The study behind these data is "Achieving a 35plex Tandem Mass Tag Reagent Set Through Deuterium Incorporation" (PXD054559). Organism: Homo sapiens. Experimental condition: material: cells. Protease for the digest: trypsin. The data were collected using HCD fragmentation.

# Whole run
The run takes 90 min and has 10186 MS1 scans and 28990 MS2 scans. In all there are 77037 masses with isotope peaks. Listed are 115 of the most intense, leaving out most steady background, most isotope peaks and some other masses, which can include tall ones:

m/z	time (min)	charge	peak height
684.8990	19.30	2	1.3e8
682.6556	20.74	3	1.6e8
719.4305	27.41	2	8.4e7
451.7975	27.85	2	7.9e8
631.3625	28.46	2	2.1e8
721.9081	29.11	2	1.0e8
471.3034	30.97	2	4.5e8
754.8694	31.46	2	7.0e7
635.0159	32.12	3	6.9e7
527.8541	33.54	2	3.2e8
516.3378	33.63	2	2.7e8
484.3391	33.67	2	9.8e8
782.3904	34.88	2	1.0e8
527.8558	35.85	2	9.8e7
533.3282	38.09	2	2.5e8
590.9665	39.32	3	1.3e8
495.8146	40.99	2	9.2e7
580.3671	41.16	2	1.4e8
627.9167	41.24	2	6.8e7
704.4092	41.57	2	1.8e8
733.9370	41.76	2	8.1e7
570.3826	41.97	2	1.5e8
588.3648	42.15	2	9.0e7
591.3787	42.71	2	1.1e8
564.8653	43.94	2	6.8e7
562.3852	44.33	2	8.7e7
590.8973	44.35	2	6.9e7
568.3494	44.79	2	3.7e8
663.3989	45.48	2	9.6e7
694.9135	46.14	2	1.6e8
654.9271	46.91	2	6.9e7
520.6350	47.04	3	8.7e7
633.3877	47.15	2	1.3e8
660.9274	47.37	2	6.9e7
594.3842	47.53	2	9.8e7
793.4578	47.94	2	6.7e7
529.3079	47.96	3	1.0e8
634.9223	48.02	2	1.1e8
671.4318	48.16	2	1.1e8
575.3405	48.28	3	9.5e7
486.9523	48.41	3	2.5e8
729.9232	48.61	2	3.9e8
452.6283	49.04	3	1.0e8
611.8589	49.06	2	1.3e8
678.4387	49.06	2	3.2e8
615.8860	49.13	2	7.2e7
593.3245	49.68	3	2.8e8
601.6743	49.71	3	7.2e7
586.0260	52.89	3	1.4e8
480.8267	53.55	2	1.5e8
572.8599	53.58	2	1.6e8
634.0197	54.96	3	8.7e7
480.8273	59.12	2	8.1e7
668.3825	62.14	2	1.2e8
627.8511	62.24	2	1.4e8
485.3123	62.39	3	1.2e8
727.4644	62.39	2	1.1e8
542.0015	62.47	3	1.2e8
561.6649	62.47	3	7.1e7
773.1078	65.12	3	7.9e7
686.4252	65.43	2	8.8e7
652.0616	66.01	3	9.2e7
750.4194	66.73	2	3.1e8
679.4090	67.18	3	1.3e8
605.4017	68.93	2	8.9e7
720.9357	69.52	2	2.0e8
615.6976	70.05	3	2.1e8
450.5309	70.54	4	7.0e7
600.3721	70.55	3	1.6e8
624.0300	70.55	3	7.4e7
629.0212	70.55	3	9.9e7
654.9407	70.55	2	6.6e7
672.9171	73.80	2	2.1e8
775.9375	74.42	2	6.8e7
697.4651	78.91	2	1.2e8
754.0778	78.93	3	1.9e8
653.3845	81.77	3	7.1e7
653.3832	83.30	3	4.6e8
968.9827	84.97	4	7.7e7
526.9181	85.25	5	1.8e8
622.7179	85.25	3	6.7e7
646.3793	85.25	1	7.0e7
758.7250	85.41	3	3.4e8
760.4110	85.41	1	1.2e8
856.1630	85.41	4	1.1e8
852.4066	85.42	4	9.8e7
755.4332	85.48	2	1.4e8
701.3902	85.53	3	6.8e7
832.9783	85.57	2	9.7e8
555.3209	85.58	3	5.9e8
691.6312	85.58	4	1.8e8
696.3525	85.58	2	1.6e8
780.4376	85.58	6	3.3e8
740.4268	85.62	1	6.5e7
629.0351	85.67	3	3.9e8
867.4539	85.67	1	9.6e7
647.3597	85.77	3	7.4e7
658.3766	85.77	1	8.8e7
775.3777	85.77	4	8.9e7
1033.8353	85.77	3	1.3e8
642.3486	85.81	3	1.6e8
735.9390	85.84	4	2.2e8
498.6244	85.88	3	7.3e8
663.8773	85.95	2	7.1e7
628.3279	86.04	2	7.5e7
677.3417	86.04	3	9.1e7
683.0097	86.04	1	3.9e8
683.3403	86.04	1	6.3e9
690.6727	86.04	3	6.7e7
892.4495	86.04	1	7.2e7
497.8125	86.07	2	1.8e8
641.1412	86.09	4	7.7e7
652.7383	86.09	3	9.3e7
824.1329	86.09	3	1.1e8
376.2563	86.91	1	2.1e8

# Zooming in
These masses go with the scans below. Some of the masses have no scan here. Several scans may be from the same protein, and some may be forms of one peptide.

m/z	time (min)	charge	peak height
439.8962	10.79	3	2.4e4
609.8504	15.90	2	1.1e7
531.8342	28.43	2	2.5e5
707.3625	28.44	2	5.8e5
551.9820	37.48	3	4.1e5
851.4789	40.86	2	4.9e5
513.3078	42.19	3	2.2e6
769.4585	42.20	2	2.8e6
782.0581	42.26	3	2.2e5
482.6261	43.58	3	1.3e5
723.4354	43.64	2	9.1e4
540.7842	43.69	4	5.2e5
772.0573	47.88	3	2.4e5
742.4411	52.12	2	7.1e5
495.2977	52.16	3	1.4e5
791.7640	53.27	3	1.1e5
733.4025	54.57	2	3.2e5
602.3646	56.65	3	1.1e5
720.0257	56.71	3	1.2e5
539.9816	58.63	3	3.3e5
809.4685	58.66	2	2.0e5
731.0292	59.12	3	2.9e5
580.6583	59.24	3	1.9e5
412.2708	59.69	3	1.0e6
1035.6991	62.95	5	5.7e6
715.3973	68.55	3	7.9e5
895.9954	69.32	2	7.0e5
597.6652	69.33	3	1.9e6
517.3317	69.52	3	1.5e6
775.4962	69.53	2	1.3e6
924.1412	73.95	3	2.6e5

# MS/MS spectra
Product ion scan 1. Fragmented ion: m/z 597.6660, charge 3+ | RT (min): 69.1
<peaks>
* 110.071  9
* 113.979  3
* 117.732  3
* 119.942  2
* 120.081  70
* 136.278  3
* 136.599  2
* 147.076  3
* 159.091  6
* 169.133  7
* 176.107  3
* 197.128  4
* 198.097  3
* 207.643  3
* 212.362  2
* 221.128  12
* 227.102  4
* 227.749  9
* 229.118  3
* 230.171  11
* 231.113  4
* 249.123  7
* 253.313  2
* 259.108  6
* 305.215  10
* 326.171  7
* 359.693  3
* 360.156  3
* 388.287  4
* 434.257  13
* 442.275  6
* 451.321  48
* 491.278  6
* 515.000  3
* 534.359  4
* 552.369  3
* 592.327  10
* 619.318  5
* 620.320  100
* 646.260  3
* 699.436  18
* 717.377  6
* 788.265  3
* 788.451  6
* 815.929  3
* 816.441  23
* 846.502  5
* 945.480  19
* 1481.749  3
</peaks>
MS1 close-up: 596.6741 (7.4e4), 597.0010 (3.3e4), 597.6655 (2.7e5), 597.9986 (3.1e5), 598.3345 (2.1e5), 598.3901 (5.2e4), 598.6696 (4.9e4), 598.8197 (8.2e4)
First choice: [TMTpro]-EGEPVEFTFK[TMTpro]
Reliability: firm
Competing matches: n/a
From: Protein lin-28 homolog B (LIN28B, Q6ZN17)
Peak identities:
mz,ion
451.321,y(1)+
699.436,y(3)+
846.502,y(4)+
434.257,b(1)+
491.278,b(2)+
620.320,b(3)+
717.377,b(4)+
816.441,b(5)+
945.480,b(6)+
592.327,a(3)+
788.451,a(5)+
169.133,int PV-CO
197.128,int PV
221.128,int FT-CO
227.102,int EP
229.118,int VE
231.113,int FT-H2O
249.123,int FT
326.171,int EPV
120.081,F immonium
305.215,cleaved tag

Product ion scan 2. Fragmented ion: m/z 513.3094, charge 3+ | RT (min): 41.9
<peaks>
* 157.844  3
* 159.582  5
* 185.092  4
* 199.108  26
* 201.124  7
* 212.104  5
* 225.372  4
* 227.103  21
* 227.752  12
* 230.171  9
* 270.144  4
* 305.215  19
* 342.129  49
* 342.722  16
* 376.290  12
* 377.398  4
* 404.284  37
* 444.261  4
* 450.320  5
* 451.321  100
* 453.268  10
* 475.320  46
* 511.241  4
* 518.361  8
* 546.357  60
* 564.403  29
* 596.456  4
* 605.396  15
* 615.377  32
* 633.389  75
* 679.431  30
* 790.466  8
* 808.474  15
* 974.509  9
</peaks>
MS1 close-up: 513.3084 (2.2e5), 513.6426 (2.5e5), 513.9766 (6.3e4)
First choice: [TMTpro]-VAASPEDIK[TMTpro]
Reliability: firm
Competing matches: n/a
From: Small ribosomal subunit protein mS27 (MRPS27, Q92552)
Peak identities:
mz,ion
451.321,y(1)+
564.403,y(2)+
679.431,y(3)+
808.474,y(4)+
453.268,y(5)++
404.284,b(1)+
475.320,b(2)+
546.357,b(3)+
633.389,b(4)+
974.509,b(7)+
790.466,y(4)-H2O+
444.261,y(5)-H2O++
615.377,b(4)-H2O+
376.290,a(1)+
518.361,a(3)+
605.396,a(4)+
185.092,int SP
199.108,int PE-CO
227.103,int PE
342.129,int PED
305.215,cleaved tag

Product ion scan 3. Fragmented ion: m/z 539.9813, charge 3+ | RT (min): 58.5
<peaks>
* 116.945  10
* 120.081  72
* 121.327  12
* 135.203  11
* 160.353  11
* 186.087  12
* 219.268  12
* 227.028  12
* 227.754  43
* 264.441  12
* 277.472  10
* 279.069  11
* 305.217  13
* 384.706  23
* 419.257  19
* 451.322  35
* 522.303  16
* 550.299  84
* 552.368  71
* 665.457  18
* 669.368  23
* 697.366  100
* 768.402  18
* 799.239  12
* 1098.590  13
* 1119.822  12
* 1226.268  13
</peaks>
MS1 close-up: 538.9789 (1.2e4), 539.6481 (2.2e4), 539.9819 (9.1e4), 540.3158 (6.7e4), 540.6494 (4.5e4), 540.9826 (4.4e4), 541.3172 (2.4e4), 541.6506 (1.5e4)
First choice: [TMTpro]-GGMFAGQLTK[TMTpro]
Reliability: firm
Competing matches: n/a
From: Lysophosphatidic acid phosphatase type 6 (ACP6, Q9NPH0)
Peak identities:
mz,ion
451.322,y(1)+
552.368,y(2)+
665.457,y(3)+
419.257,b(2)+
550.299,b(3)+
697.366,b(4)+
768.402,b(5)+
522.303,a(3)+
669.368,a(4)+
186.087,int GQ
120.081,F immonium
305.217,cleaved tag

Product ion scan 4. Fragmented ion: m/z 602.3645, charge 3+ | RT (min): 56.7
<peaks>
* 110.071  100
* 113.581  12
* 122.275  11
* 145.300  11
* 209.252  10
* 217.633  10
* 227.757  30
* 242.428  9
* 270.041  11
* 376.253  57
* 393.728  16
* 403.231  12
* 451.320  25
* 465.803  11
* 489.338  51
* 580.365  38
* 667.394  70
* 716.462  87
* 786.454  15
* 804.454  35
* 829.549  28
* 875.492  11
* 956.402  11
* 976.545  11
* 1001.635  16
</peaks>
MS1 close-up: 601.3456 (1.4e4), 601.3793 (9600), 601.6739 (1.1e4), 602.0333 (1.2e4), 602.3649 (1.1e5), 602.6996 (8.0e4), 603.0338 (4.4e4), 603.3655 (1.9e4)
First choice: [TMTpro]-ALNIITAHSEK[TMTpro]
Reliability: firm
Competing matches: n/a
From: Protein ecdysoneless homolog (ECD, O95905)
Peak identities:
mz,ion
451.320,y(1)+
580.365,y(2)+
667.394,y(3)+
804.454,y(4)+
875.492,y(5)+
976.545,y(6)+
376.253,b(1)+
489.338,b(2)+
716.462,b(4)+
829.549,b(5)+
1001.635,b(7)+
786.454,y(4)-H2O+
393.728,y(4)-H2O++
110.071,H immonium

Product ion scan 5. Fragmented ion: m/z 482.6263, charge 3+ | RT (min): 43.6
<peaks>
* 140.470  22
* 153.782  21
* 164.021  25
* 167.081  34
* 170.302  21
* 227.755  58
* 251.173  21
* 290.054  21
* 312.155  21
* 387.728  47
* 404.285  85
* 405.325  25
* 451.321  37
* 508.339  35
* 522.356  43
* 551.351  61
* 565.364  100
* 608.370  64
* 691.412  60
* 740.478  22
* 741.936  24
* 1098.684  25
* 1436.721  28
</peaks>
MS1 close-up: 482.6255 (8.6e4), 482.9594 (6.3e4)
First choice: [TMTpro]-VFGTTAGGK[TMTpro]
Reliability: firm
Competing matches: n/a
From: Hamartin (TSC1, Q92574)
Peak identities:
mz,ion
451.321,y(1)+
508.339,y(2)+
565.364,y(3)+
404.285,b(1)+
551.351,b(2)+
608.370,b(3)+
691.412,b(4)-H2O+

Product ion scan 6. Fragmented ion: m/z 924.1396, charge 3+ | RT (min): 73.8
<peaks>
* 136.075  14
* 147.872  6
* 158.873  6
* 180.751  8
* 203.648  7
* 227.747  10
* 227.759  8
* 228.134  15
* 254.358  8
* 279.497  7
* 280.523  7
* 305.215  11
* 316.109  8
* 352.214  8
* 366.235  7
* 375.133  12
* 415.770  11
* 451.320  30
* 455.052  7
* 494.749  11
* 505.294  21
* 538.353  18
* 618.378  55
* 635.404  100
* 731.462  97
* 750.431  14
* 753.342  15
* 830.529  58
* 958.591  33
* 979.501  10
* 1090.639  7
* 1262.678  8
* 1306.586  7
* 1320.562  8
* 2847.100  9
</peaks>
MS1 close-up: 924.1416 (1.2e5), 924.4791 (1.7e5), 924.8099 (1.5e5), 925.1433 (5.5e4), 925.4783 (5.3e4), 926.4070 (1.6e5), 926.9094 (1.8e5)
First choice: [TMTpro]-AELLVQMDGVGGTSENDDPSK[TMTpro]
Reliability: firm
Competing matches: n/a
From: Katanin p60 ATPase-containing subunit A1 (KATNA1, O75449)
Peak identities:
mz,ion
451.320,y(1)+
538.353,y(2)+
635.404,y(3)+
750.431,y(4)+
979.501,y(6)+
505.294,b(2)+
618.378,b(3)+
731.462,b(4)+
830.529,b(5)+
958.591,b(6)+
228.134,int VQ
375.133,int QMD
305.215,cleaved tag

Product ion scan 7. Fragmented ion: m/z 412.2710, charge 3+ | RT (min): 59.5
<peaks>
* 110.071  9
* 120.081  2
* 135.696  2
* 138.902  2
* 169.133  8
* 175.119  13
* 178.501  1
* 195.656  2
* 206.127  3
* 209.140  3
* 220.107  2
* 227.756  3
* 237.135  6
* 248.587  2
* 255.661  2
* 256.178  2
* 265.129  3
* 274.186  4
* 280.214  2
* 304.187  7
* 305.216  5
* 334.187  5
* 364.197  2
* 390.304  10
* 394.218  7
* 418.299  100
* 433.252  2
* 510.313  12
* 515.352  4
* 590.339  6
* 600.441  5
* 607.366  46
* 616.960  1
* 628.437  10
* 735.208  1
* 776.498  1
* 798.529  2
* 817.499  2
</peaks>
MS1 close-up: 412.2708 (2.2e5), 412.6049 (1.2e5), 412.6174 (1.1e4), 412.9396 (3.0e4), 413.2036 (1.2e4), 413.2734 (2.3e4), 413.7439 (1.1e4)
First choice: [TMTpro]-LPLPVHVR
Reliability: firm
Competing matches: n/a
From: TLC domain-containing protein 1 (TLCD1, Q96CP7)
Peak identities:
mz,ion
175.119,y(1)+
274.186,y(2)+
206.127,y(3)++
510.313,y(4)+
255.661,y(4)++
607.366,y(5)+
304.187,y(5)++
817.499,y(7)+
418.299,b(1)+
515.352,b(2)+
628.437,b(3)+
256.178,y(2)-H2O+
394.218,y(3)-NH3+
590.339,y(5)-NH3+
390.304,a(1)+
600.441,a(3)+
209.140,int VH-CO
237.135,int VH
334.187,int PVH
433.252,int PVHV
110.071,H immonium
305.216,cleaved tag

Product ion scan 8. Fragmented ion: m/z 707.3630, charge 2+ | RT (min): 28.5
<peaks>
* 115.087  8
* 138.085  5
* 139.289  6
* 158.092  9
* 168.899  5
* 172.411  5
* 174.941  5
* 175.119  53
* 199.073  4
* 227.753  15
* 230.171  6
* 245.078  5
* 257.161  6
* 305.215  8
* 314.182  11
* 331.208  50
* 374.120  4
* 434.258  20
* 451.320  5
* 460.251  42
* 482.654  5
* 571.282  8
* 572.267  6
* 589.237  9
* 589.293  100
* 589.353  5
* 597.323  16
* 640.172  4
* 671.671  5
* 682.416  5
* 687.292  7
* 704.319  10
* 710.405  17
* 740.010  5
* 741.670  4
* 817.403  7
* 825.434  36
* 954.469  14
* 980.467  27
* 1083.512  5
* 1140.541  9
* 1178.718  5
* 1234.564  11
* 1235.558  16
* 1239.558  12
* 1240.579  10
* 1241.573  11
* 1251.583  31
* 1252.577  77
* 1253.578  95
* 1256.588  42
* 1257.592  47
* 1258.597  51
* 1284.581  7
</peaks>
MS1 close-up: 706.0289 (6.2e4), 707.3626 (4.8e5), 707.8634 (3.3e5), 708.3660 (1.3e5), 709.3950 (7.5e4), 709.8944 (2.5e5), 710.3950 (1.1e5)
First choice: [TMTpro]-EYIDEEGVR
Reliability: firm
Competing matches: n/a
From: Histone deacetylase complex subunit SAP130 (SAP130, Q9H0E3)
Peak identities:
mz,ion
175.119,y(1)+
331.208,y(3)+
460.251,y(4)+
589.293,y(5)+
704.319,y(6)+
817.403,y(7)+
980.467,y(8)+
434.258,b(1)+
597.323,b(2)+
710.405,b(3)+
825.434,b(4)+
954.469,b(5)+
1083.512,b(6)+
1140.541,b(7)+
158.092,y(1)-NH3+
257.161,y(2)-NH3+
314.182,y(3)-NH3+
571.282,y(5)-H2O+
572.267,y(5)-NH3+
687.292,y(6)-NH3+
682.416,a(3)+
245.078,int DE
374.120,int DEE
305.215,cleaved tag

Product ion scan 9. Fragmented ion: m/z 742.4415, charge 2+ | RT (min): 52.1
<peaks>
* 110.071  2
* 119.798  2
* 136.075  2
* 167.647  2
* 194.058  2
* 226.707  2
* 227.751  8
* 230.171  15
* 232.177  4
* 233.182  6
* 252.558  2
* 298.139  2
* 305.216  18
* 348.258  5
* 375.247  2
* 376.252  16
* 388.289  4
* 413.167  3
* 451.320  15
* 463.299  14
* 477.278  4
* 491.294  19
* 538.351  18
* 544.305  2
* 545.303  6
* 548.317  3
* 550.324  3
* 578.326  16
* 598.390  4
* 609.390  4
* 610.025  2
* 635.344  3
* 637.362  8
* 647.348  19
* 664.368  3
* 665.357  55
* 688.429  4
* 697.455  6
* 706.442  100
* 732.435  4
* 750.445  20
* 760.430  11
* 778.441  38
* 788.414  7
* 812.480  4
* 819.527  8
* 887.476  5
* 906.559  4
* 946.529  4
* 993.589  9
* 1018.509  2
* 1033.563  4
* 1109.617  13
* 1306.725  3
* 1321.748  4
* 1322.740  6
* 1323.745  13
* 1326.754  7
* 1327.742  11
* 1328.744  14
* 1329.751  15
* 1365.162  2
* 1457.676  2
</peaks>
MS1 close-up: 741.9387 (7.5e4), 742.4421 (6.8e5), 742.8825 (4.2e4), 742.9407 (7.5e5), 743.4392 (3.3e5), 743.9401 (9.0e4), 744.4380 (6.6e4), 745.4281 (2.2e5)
First choice: [TMTpro]-WSSIPASK[TMTpro]
Reliability: firm
Competing matches: n/a
From: Rab-like protein 6 (RABL6, Q3YEC7)
Peak identities:
mz,ion
451.320,y(1)+
538.351,y(2)+
609.390,y(3)+
706.442,y(4)+
819.527,y(5)+
906.559,y(6)+
993.589,y(7)+
491.294,b(1)+
578.326,b(2)+
665.357,b(3)+
778.441,b(4)+
946.529,b(6)+
1033.563,b(7)+
688.429,y(4)-H2O+
647.348,b(3)-H2O+
760.430,b(4)-H2O+
463.299,a(1)+
637.362,a(3)+
750.445,a(4)+
305.216,cleaved tag

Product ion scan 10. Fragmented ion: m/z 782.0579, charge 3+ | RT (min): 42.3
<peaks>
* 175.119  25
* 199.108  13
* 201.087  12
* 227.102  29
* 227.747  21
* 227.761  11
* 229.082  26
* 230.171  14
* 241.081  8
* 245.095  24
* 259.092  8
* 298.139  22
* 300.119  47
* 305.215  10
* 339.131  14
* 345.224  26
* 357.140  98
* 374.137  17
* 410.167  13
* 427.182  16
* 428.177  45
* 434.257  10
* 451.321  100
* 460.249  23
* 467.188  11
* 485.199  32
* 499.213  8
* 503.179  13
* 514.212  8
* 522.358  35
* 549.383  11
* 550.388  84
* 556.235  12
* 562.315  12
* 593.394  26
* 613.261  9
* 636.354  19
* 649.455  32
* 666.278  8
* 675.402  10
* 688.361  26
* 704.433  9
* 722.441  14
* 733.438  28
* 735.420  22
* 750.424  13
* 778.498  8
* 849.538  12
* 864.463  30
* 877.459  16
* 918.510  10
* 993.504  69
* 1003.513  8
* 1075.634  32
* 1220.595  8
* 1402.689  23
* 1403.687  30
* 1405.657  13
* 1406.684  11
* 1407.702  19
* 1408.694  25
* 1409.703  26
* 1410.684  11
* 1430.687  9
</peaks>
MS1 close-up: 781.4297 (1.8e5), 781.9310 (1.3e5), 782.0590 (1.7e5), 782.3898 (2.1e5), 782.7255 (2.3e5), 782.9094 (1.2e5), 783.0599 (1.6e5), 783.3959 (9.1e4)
First choice: [Acetyl]-GEAGAGAGASGGPEASPEAEVVK[TMTpro]
Reliability: firm
Competing matches: n/a
From: Protein HGH1 homolog (HGH1, Q9BTY7)
Peak identities:
mz,ion
451.321,y(1)+
550.388,y(2)+
649.455,y(3)+
778.498,y(4)+
849.538,y(5)+
1075.634,y(7)+
229.082,b(2)+
300.119,b(3)+
357.140,b(4)+
428.177,b(5)+
485.199,b(6)+
556.235,b(7)+
613.261,b(8)+
339.131,b(4)-H2O+
410.167,b(5)-H2O+
467.188,b(6)-H2O+
666.278,b(9)-H2O+
201.087,a(2)+
199.108,int PE-CO
227.102,int PE
298.139,int PEA
427.182,int PEAE
305.215,cleaved tag

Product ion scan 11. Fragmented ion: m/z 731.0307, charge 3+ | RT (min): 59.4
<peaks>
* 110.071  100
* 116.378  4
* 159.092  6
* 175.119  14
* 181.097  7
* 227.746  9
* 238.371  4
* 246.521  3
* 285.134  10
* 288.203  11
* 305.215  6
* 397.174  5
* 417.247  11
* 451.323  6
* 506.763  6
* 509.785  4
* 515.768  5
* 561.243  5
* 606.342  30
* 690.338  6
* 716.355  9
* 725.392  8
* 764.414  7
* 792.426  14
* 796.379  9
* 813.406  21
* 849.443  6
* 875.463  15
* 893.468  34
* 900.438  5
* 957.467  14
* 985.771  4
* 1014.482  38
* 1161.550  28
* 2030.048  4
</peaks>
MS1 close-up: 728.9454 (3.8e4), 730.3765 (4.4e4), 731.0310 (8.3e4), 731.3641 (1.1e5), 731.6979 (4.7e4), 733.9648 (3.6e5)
First choice: [TMTpro]-SVDWTHFGGSPPSDEIR
Reliability: firm
Competing matches: n/a
From: Hamartin (TSC1, Q92574)
Peak identities:
mz,ion
175.119,y(1)+
288.203,y(2)+
417.247,y(3)+
716.355,y(6)+
813.406,y(7)+
900.438,y(8)+
957.467,y(9)+
1014.482,y(10)+
1161.550,y(11)+
606.342,b(3)+
792.426,b(4)+
893.468,b(5)+
515.768,b(6)++
796.379,y(7)-NH3+
875.463,b(5)-H2O+
506.763,b(6)-H2O++
285.134,int HF
397.174,int PPSD
110.071,H immonium
159.092,W immonium
305.215,cleaved tag

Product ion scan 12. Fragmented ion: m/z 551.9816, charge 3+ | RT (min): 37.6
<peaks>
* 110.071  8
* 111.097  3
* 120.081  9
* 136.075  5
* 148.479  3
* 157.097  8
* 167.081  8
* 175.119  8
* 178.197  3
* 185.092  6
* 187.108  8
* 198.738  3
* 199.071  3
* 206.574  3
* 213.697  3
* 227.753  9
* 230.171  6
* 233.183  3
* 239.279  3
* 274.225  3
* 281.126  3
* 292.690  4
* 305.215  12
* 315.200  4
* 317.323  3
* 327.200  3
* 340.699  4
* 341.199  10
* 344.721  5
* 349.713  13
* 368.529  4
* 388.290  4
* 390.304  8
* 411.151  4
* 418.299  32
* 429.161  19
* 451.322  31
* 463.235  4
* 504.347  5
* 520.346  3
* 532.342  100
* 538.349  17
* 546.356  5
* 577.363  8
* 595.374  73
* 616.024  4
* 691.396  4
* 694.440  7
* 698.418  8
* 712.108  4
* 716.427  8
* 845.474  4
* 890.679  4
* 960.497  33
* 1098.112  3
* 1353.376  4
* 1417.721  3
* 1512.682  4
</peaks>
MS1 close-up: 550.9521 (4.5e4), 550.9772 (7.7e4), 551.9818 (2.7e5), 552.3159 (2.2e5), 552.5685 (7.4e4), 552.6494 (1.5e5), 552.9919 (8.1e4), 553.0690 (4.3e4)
First choice: [TMTpro]-INPSEDVGSK[TMTpro]
Reliability: firm
Competing matches: n/a
From: Protein ELYS (AHCTF1, Q8WYP5)
Peak identities:
mz,ion
451.322,y(1)+
538.349,y(2)+
595.374,y(3)+
694.440,y(4)+
418.299,b(1)+
532.342,b(2)+
716.427,b(4)+
845.474,b(5)+
960.497,b(6)+
520.346,y(2)-H2O+
577.363,y(3)-H2O+
698.418,b(4)-H2O+
390.304,a(1)+
504.347,a(2)+
157.097,int VG
167.081,int PS-H2O
185.092,int PS
429.161,int PSED
305.215,cleaved tag

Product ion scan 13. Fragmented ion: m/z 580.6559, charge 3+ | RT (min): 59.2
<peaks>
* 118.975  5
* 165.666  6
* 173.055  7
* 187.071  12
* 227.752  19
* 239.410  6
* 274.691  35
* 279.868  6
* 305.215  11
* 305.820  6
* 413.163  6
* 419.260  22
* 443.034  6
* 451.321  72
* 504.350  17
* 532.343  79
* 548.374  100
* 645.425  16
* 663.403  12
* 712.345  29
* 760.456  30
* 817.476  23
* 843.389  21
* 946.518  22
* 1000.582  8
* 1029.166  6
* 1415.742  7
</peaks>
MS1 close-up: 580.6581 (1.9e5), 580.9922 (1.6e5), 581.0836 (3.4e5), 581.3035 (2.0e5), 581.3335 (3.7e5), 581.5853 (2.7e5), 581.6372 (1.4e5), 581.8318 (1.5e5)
First choice: [TMTpro]-GGILDGEMDPK[TMTpro]
Reliability: firm
Competing matches: n/a
From: CREB-regulated transcription coactivator 2 (CRTC2, Q53ET0)
Peak identities:
mz,ion
451.321,y(1)+
548.374,y(2)+
274.691,y(2)++
663.403,y(3)+
419.260,b(2)+
532.343,b(3)+
645.425,b(4)+
760.456,b(5)+
817.476,b(6)+
946.518,b(7)+
504.350,a(3)+
173.055,int DG
187.071,int GE
305.215,cleaved tag

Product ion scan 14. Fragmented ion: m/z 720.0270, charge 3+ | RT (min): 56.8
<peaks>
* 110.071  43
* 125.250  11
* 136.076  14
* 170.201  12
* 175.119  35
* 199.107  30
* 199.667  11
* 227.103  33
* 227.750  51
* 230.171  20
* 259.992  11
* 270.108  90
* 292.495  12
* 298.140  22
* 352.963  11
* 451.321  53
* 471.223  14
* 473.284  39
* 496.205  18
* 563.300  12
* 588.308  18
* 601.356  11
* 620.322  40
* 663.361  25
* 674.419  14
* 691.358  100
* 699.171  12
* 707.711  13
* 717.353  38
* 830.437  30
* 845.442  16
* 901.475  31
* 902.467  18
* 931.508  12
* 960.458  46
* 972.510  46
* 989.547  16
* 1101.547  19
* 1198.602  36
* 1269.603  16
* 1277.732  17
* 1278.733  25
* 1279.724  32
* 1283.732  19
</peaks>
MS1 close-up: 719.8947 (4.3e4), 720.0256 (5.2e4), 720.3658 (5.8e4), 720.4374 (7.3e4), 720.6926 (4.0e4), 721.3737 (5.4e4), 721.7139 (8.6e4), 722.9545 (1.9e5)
First choice: [TMTpro]-EEGAPGDPEAALEDNLAR
Reliability: firm
Competing matches: n/a
From: Mannosyl-oligosaccharide 1,2-alpha-mannosidase IA (MAN1A1, P33908)
Peak identities:
mz,ion
175.119,y(1)+
473.284,y(4)+
588.308,y(5)+
717.353,y(6)+
830.437,y(7)+
901.475,y(8)+
972.510,y(9)+
1101.547,y(10)+
1198.602,y(11)+
563.300,b(2)+
620.322,b(3)+
691.358,b(4)+
960.458,b(7)+
663.361,a(4)+
199.107,int PE-CO
227.103,int PE
270.108,int PGD
298.140,int PEA
496.205,int PGDPE

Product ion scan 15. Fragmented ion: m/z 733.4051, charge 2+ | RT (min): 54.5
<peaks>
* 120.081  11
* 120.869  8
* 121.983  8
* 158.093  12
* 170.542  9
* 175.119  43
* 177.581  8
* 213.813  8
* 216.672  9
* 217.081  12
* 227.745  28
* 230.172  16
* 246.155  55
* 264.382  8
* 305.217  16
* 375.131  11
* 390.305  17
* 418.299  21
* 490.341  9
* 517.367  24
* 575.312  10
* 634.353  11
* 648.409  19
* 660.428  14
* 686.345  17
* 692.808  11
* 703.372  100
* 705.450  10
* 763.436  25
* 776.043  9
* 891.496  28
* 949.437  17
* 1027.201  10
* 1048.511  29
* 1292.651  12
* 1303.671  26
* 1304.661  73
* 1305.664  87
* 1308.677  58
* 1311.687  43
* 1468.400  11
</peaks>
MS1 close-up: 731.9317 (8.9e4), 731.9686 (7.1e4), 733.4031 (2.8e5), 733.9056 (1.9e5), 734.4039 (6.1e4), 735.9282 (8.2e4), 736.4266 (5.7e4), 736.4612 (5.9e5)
First choice: [TMTpro]-LVMDQISEAR
Reliability: firm
Competing matches: n/a
From: Histone deacetylase complex subunit SAP130 (SAP130, Q9H0E3)
Peak identities:
mz,ion
175.119,y(1)+
246.155,y(2)+
575.312,y(5)+
703.372,y(6)+
949.437,y(8)+
1048.511,y(9)+
418.299,b(1)+
517.367,b(2)+
648.409,b(3)+
763.436,b(4)+
891.496,b(5)+
158.093,y(1)-NH3+
686.345,y(6)-NH3+
390.305,a(1)+
217.081,int SE
375.131,int MDQ
305.217,cleaved tag

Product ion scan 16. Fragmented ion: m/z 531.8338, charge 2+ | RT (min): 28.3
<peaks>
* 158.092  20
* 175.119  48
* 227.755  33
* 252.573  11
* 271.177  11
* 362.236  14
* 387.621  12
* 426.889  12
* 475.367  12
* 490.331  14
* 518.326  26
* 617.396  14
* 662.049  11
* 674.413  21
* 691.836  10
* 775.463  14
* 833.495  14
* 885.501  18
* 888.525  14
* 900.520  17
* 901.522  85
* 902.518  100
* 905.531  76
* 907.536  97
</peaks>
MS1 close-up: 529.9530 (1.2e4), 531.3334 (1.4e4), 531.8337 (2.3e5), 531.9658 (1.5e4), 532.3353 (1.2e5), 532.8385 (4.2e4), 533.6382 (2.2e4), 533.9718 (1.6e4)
First choice: [TMTpro]-GGVVGTLR
Reliability: firm
Competing matches: n/a
From: Protein HGH1 homolog (HGH1, Q9BTY7)
Peak identities:
mz,ion
175.119,y(1)+
362.236,b(1)+
518.326,b(3)+
617.396,b(4)+
674.413,b(5)+
775.463,b(6)+
158.092,y(1)-NH3+
271.177,y(2)-NH3+
490.331,a(3)+

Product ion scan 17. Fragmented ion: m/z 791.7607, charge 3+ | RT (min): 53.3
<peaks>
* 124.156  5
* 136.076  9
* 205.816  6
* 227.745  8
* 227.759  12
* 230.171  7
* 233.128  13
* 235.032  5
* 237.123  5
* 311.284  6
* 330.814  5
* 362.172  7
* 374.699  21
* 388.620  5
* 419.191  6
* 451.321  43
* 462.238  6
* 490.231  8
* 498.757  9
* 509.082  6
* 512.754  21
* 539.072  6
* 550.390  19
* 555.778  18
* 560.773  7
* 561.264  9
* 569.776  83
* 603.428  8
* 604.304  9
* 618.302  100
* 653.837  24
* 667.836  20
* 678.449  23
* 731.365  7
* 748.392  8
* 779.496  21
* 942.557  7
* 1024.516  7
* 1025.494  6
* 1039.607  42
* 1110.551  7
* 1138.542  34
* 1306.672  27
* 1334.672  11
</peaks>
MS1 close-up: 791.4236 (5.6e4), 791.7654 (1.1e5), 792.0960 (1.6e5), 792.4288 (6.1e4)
First choice: [TMTpro]-RDGDFENPVPYTGAVK[TMTpro]
Reliability: firm
Competing matches: n/a
From: Endoplasmic reticulum resident protein 29 (ERP29, P30040)
Peak identities:
mz,ion
451.321,y(1)+
550.390,y(2)+
678.449,y(4)+
779.496,y(5)+
942.557,y(6)+
1039.607,y(7)+
748.392,b(4)+
374.699,b(4)++
512.754,b(6)++
1138.542,b(7)+
569.776,b(7)++
618.302,b(8)++
1334.672,b(9)+
667.836,b(9)++
731.365,b(4)-NH3+
560.773,b(7)-H2O++
561.264,b(7)-NH3++
1110.551,a(7)+
1306.672,a(9)+
362.172,int PYT
419.191,int PYTG
490.231,int PYTGA
136.076,Y immonium

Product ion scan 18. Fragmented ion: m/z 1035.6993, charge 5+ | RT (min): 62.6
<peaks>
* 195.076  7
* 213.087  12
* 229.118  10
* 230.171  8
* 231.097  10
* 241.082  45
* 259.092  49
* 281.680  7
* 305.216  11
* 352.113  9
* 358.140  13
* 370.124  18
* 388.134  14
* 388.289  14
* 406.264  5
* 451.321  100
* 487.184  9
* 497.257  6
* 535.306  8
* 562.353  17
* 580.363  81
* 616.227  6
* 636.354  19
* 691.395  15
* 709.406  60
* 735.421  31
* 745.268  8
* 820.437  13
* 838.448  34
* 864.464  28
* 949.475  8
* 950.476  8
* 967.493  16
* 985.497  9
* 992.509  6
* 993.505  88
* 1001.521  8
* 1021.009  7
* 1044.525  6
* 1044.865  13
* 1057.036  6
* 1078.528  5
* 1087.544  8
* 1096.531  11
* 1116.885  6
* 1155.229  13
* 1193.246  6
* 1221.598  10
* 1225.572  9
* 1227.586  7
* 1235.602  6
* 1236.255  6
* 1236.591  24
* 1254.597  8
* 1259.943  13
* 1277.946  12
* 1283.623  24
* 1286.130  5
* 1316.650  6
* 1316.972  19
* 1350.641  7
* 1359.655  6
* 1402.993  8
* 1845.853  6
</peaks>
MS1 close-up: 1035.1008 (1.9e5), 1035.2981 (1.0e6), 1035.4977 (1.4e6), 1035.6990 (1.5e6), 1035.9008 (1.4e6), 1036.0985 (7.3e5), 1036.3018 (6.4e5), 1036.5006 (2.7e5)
First choice: no reliable match

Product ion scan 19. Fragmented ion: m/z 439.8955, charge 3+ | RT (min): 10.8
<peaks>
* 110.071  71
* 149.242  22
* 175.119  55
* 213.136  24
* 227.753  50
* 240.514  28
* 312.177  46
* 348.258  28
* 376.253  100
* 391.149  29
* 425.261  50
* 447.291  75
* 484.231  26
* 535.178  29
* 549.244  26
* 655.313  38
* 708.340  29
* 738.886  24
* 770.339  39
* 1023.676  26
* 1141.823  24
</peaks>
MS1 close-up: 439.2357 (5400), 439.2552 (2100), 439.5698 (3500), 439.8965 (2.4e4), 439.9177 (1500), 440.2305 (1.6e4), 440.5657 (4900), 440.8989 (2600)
First choice: [TMTpro]-AATDDDLHR
Reliability: firm
Competing matches: n/a
From: Histone deacetylase complex subunit SAP130 (SAP130, Q9H0E3)
Peak identities:
mz,ion
175.119,y(1)+
312.177,y(2)+
425.261,y(3)+
213.136,y(3)++
655.313,y(5)+
770.339,y(6)+
376.253,b(1)+
447.291,b(2)+
348.258,a(1)+
110.071,H immonium

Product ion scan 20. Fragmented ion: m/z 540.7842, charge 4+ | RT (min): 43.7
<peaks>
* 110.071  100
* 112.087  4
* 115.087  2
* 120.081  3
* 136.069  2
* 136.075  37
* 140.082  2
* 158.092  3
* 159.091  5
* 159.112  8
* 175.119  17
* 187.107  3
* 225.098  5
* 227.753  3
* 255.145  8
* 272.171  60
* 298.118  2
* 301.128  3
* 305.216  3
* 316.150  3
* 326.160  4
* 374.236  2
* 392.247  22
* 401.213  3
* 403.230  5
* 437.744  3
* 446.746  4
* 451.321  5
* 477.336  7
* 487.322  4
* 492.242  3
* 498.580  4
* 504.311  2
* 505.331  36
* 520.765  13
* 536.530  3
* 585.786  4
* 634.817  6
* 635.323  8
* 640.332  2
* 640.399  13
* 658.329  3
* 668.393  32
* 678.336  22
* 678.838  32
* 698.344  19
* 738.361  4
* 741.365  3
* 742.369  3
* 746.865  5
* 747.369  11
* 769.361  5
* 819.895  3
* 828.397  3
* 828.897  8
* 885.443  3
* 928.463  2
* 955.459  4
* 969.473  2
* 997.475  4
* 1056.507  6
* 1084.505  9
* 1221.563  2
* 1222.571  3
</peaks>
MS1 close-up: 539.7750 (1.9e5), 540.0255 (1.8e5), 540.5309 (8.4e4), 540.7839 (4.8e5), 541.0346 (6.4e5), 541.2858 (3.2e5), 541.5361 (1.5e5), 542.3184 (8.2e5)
First choice: [TMTpro]-SLYHSVEWRPAEEPR
Reliability: firm
Competing matches: n/a
From: Procollagen galactosyltransferase 1 (COLGALT1, Q8NBJ5)
Peak identities:
mz,ion
175.119,y(1)+
272.171,y(2)+
401.213,y(3)+
698.344,y(6)+
520.765,y(8)++
634.817,y(10)++
678.336,y(11)++
746.865,y(12)++
828.397,y(13)++
392.247,b(1)+
505.331,b(2)+
668.393,b(3)+
403.230,b(4)++
446.746,b(5)++
158.092,y(1)-NH3+
255.145,y(2)-NH3+
738.361,y(12)-NH3++
819.895,y(13)-NH3++
487.322,b(2)-H2O+
437.744,b(5)-H2O++
477.336,a(2)+
640.399,a(3)+
536.530,p-NH3++++
159.112,int SV-CO
187.107,int SV
225.098,int HS
301.128,int YH
316.150,int SVE
110.071,H immonium
112.087,R-NH3 immonium
136.075,Y immonium
159.091,W immonium
305.216,cleaved tag
635.323,y(10)++ M+1
678.838,y(11)++ M+1

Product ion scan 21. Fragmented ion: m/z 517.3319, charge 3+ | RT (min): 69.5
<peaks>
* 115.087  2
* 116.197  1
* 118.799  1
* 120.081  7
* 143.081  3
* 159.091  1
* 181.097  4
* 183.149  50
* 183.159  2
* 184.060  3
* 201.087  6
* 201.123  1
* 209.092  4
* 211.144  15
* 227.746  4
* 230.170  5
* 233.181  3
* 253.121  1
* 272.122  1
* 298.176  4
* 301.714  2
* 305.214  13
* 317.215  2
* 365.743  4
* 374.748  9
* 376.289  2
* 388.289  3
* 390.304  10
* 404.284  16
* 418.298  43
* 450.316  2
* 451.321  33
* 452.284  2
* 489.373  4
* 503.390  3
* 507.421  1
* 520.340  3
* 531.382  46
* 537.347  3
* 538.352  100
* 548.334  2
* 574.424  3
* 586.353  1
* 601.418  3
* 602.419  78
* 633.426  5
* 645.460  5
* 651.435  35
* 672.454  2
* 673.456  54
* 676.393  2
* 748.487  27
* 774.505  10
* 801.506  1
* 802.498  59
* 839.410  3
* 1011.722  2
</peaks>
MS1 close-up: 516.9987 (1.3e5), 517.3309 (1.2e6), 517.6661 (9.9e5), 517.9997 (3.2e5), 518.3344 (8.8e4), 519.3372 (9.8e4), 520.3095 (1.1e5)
First choice: [TMTpro]-LLAAEPLSK[TMTpro]
Reliability: firm
Competing matches: n/a
From: Procollagen galactosyltransferase 1 (COLGALT1, Q8NBJ5)
Peak identities:
mz,ion
451.321,y(1)+
538.352,y(2)+
651.435,y(3)+
748.487,y(4)+
374.748,y(4)++
418.298,b(1)+
531.382,b(2)+
602.419,b(3)+
673.456,b(4)+
802.498,b(5)+
520.340,y(2)-H2O+
633.426,y(3)-H2O+
317.215,y(3)-H2O++
365.743,y(4)-H2O++
390.304,a(1)+
503.390,a(2)+
574.424,a(3)+
645.460,a(4)+
774.505,a(5)+
115.087,int AA-CO
143.081,int AA
183.149,int PL-CO
201.087,int AE
201.123,int LS
211.144,int PL
272.122,int AAE
298.176,int PLS
305.214,cleaved tag

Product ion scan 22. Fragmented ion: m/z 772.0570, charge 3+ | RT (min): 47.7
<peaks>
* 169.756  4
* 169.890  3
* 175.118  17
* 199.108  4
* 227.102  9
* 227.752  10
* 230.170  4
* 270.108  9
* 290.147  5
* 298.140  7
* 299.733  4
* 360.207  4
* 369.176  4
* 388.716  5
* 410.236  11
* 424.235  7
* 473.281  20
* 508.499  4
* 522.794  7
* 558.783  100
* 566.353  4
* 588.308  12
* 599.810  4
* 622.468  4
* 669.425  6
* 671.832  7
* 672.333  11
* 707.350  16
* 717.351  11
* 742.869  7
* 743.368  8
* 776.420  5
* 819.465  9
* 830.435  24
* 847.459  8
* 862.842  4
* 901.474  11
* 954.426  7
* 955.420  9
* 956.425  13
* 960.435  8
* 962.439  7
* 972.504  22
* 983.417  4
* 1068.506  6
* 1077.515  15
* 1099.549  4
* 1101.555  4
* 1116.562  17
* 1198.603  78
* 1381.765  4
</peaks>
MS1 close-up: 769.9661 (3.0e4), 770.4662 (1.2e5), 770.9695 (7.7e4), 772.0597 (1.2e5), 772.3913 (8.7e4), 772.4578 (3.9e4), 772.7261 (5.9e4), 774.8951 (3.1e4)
Compared with scan 14, the neutral mass is about 156.09 Da heavier. The peaks in common include scan 14's y(4)+, y(5)+, y(6)+, y(7)+, y(8)+, y(9)+, y(10)+ and y(11)+. Moved by the same mass: that scan's b(3)+ to 776.420 (b(4)+ here), b(4)+ to 847.459 (b(5)+ here), b(7)+ to 1116.562 (b(8)+ here).
First choice: [TMTpro]-REEGAPGDPEAALEDNLAR
Reliability: firm
Competing matches: n/a
From: Mannosyl-oligosaccharide 1,2-alpha-mannosidase IA (MAN1A1, P33908)
Peak identities:
mz,ion
175.118,y(1)+
473.281,y(4)+
588.308,y(5)+
717.351,y(6)+
830.435,y(7)+
901.474,y(8)+
972.504,y(9)+
1101.555,y(10)+
1198.603,y(11)+
599.810,y(11)++
360.207,b(3)++
776.420,b(4)+
388.716,b(4)++
847.459,b(5)+
424.235,b(5)++
1116.562,b(8)+
558.783,b(8)++
671.832,b(10)++
707.350,b(11)++
742.869,b(12)++
1099.549,b(8)-NH3+
819.465,a(5)+
199.108,int PE-CO
227.102,int PE
270.108,int PGD
298.140,int PEA
369.176,int PEAA
672.333,b(10)++ M+1
743.368,b(12)++ M+1

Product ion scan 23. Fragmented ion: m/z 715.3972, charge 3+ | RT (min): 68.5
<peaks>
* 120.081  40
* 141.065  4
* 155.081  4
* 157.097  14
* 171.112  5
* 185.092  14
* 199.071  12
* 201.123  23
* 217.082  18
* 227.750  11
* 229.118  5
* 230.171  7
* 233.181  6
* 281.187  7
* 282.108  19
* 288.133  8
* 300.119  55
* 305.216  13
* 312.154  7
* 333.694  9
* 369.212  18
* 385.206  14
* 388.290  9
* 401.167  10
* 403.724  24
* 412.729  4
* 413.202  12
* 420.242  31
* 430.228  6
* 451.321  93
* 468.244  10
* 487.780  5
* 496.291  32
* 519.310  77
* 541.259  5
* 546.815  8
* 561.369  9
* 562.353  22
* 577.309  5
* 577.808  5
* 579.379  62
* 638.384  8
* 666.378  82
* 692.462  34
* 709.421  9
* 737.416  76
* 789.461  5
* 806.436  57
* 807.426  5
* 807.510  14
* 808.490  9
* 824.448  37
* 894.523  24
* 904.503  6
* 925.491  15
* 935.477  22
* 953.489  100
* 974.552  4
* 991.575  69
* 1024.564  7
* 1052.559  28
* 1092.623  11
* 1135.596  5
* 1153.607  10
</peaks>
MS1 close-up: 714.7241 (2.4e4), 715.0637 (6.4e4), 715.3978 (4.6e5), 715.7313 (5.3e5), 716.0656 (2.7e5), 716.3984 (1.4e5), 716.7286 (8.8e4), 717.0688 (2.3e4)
First choice: [TMTpro]-DVFASEVTPSDLQK[TMTpro]
Reliability: firm
Competing matches: n/a
From: Protein ELYS (AHCTF1, Q8WYP5)
Peak identities:
mz,ion
451.321,y(1)+
579.379,y(2)+
692.462,y(3)+
894.523,y(5)+
991.575,y(6)+
496.291,y(6)++
1092.623,y(7)+
546.815,y(7)++
420.242,b(1)+
519.310,b(2)+
666.378,b(3)+
737.416,b(4)+
824.448,b(5)+
953.489,b(6)+
1052.559,b(7)+
1153.607,b(8)+
561.369,y(2)-H2O+
562.353,y(2)-NH3+
974.552,y(6)-NH3+
487.780,y(6)-NH3++
806.436,b(5)-H2O+
935.477,b(6)-H2O+
1135.596,b(8)-H2O+
638.384,a(3)+
709.421,a(4)+
925.491,a(6)+
1024.564,a(7)+
157.097,int PS-CO
185.092,int PS
199.071,int SE-H2O
201.123,int VT
217.082,int SE
229.118,int EV
282.108,int PSD-H2O
300.119,int PSD
385.206,int VTPS
401.167,int TPSD
413.202,int PSDL
541.259,int PSDLQ
120.081,F immonium
305.216,cleaved tag

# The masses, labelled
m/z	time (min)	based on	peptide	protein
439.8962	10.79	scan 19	[TMTpro]-AATDDDLHR	SAP130
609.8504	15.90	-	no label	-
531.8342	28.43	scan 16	[TMTpro]-GGVVGTLR	HGH1
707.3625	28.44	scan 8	[TMTpro]-EYIDEEGVR	SAP130
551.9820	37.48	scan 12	[TMTpro]-INPSEDVGSK[TMTpro]	AHCTF1
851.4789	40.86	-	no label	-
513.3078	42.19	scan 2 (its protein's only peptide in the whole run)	[TMTpro]-VAASPEDIK[TMTpro]	MRPS27 (rests on one peptide)
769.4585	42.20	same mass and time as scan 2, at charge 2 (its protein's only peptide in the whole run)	[TMTpro]-VAASPEDIK[TMTpro]	MRPS27 (rests on one peptide)
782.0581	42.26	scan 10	[Acetyl]-GEAGAGAGASGGPEASPEAEVVK[TMTpro]	HGH1
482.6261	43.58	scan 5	[TMTpro]-VFGTTAGGK[TMTpro]	TSC1
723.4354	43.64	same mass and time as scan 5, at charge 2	[TMTpro]-VFGTTAGGK[TMTpro]	TSC1
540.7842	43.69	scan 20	[TMTpro]-SLYHSVEWRPAEEPR	COLGALT1
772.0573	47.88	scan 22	[TMTpro]-REEGAPGDPEAALEDNLAR	MAN1A1
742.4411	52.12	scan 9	[TMTpro]-WSSIPASK[TMTpro]	RABL6
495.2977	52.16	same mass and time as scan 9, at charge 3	[TMTpro]-WSSIPASK[TMTpro]	RABL6
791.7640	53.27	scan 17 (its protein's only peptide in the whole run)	[TMTpro]-RDGDFENPVPYTGAVK[TMTpro]	ERP29 (rests on one peptide)
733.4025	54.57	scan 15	[TMTpro]-LVMDQISEAR	SAP130
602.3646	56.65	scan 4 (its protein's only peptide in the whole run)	[TMTpro]-ALNIITAHSEK[TMTpro]	ECD (rests on one peptide)
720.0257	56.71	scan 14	[TMTpro]-EEGAPGDPEAALEDNLAR	MAN1A1
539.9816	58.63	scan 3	[TMTpro]-GGMFAGQLTK[TMTpro]	ACP6
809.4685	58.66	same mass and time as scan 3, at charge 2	[TMTpro]-GGMFAGQLTK[TMTpro]	ACP6
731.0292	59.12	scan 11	[TMTpro]-SVDWTHFGGSPPSDEIR	TSC1
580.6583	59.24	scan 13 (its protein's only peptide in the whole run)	[TMTpro]-GGILDGEMDPK[TMTpro]	CRTC2 (rests on one peptide)
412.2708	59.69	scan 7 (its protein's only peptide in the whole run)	[TMTpro]-LPLPVHVR	TLCD1 (rests on one peptide)
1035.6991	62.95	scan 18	no label	-
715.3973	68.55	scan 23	[TMTpro]-DVFASEVTPSDLQK[TMTpro]	AHCTF1
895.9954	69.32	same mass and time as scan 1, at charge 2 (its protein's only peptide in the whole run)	[TMTpro]-EGEPVEFTFK[TMTpro]	LIN28B (rests on one peptide)
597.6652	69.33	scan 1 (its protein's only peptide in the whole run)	[TMTpro]-EGEPVEFTFK[TMTpro]	LIN28B (rests on one peptide)
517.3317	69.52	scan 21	[TMTpro]-LLAAEPLSK[TMTpro]	COLGALT1
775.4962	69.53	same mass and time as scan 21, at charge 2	[TMTpro]-LLAAEPLSK[TMTpro]	COLGALT1
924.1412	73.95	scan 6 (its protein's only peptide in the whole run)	[TMTpro]-AELLVQMDGVGGTSENDDPSK[TMTpro]	KATNA1 (rests on one peptide)

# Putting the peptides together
- Scans 5 and 11: 2 peptides of Hamartin (TSC1, Q92574). These scans cover residues 376-384 and 673-689 of its 1164 residues.
- Scans 8, 15 and 19: 3 peptides of Histone deacetylase complex subunit SAP130 (SAP130, Q9H0E3). These scans cover residues 879-887, 982-990 and 1004-1013 of its 1048 residues.
- Scans 10 and 16: 2 peptides of Protein HGH1 homolog (HGH1, Q9BTY7). These scans cover residues 2-24 and 218-225 of its 390 residues.
- Scans 12 and 23: 2 peptides of Protein ELYS (AHCTF1, Q8WYP5). These scans cover residues 1362-1375 and 1980-1989 of its 2266 residues.
- Scans 14 and 22: 2 peptides of Mannosyl-oligosaccharide 1,2-alpha-mannosidase IA (MAN1A1, P33908). These scans cover residues 105-123 of its 653 residues.
- Scans 20 and 21: 2 peptides of Procollagen galactosyltransferase 1 (COLGALT1, Q8NBJ5). These scans cover residues 110-124 and 509-517 of its 622 residues.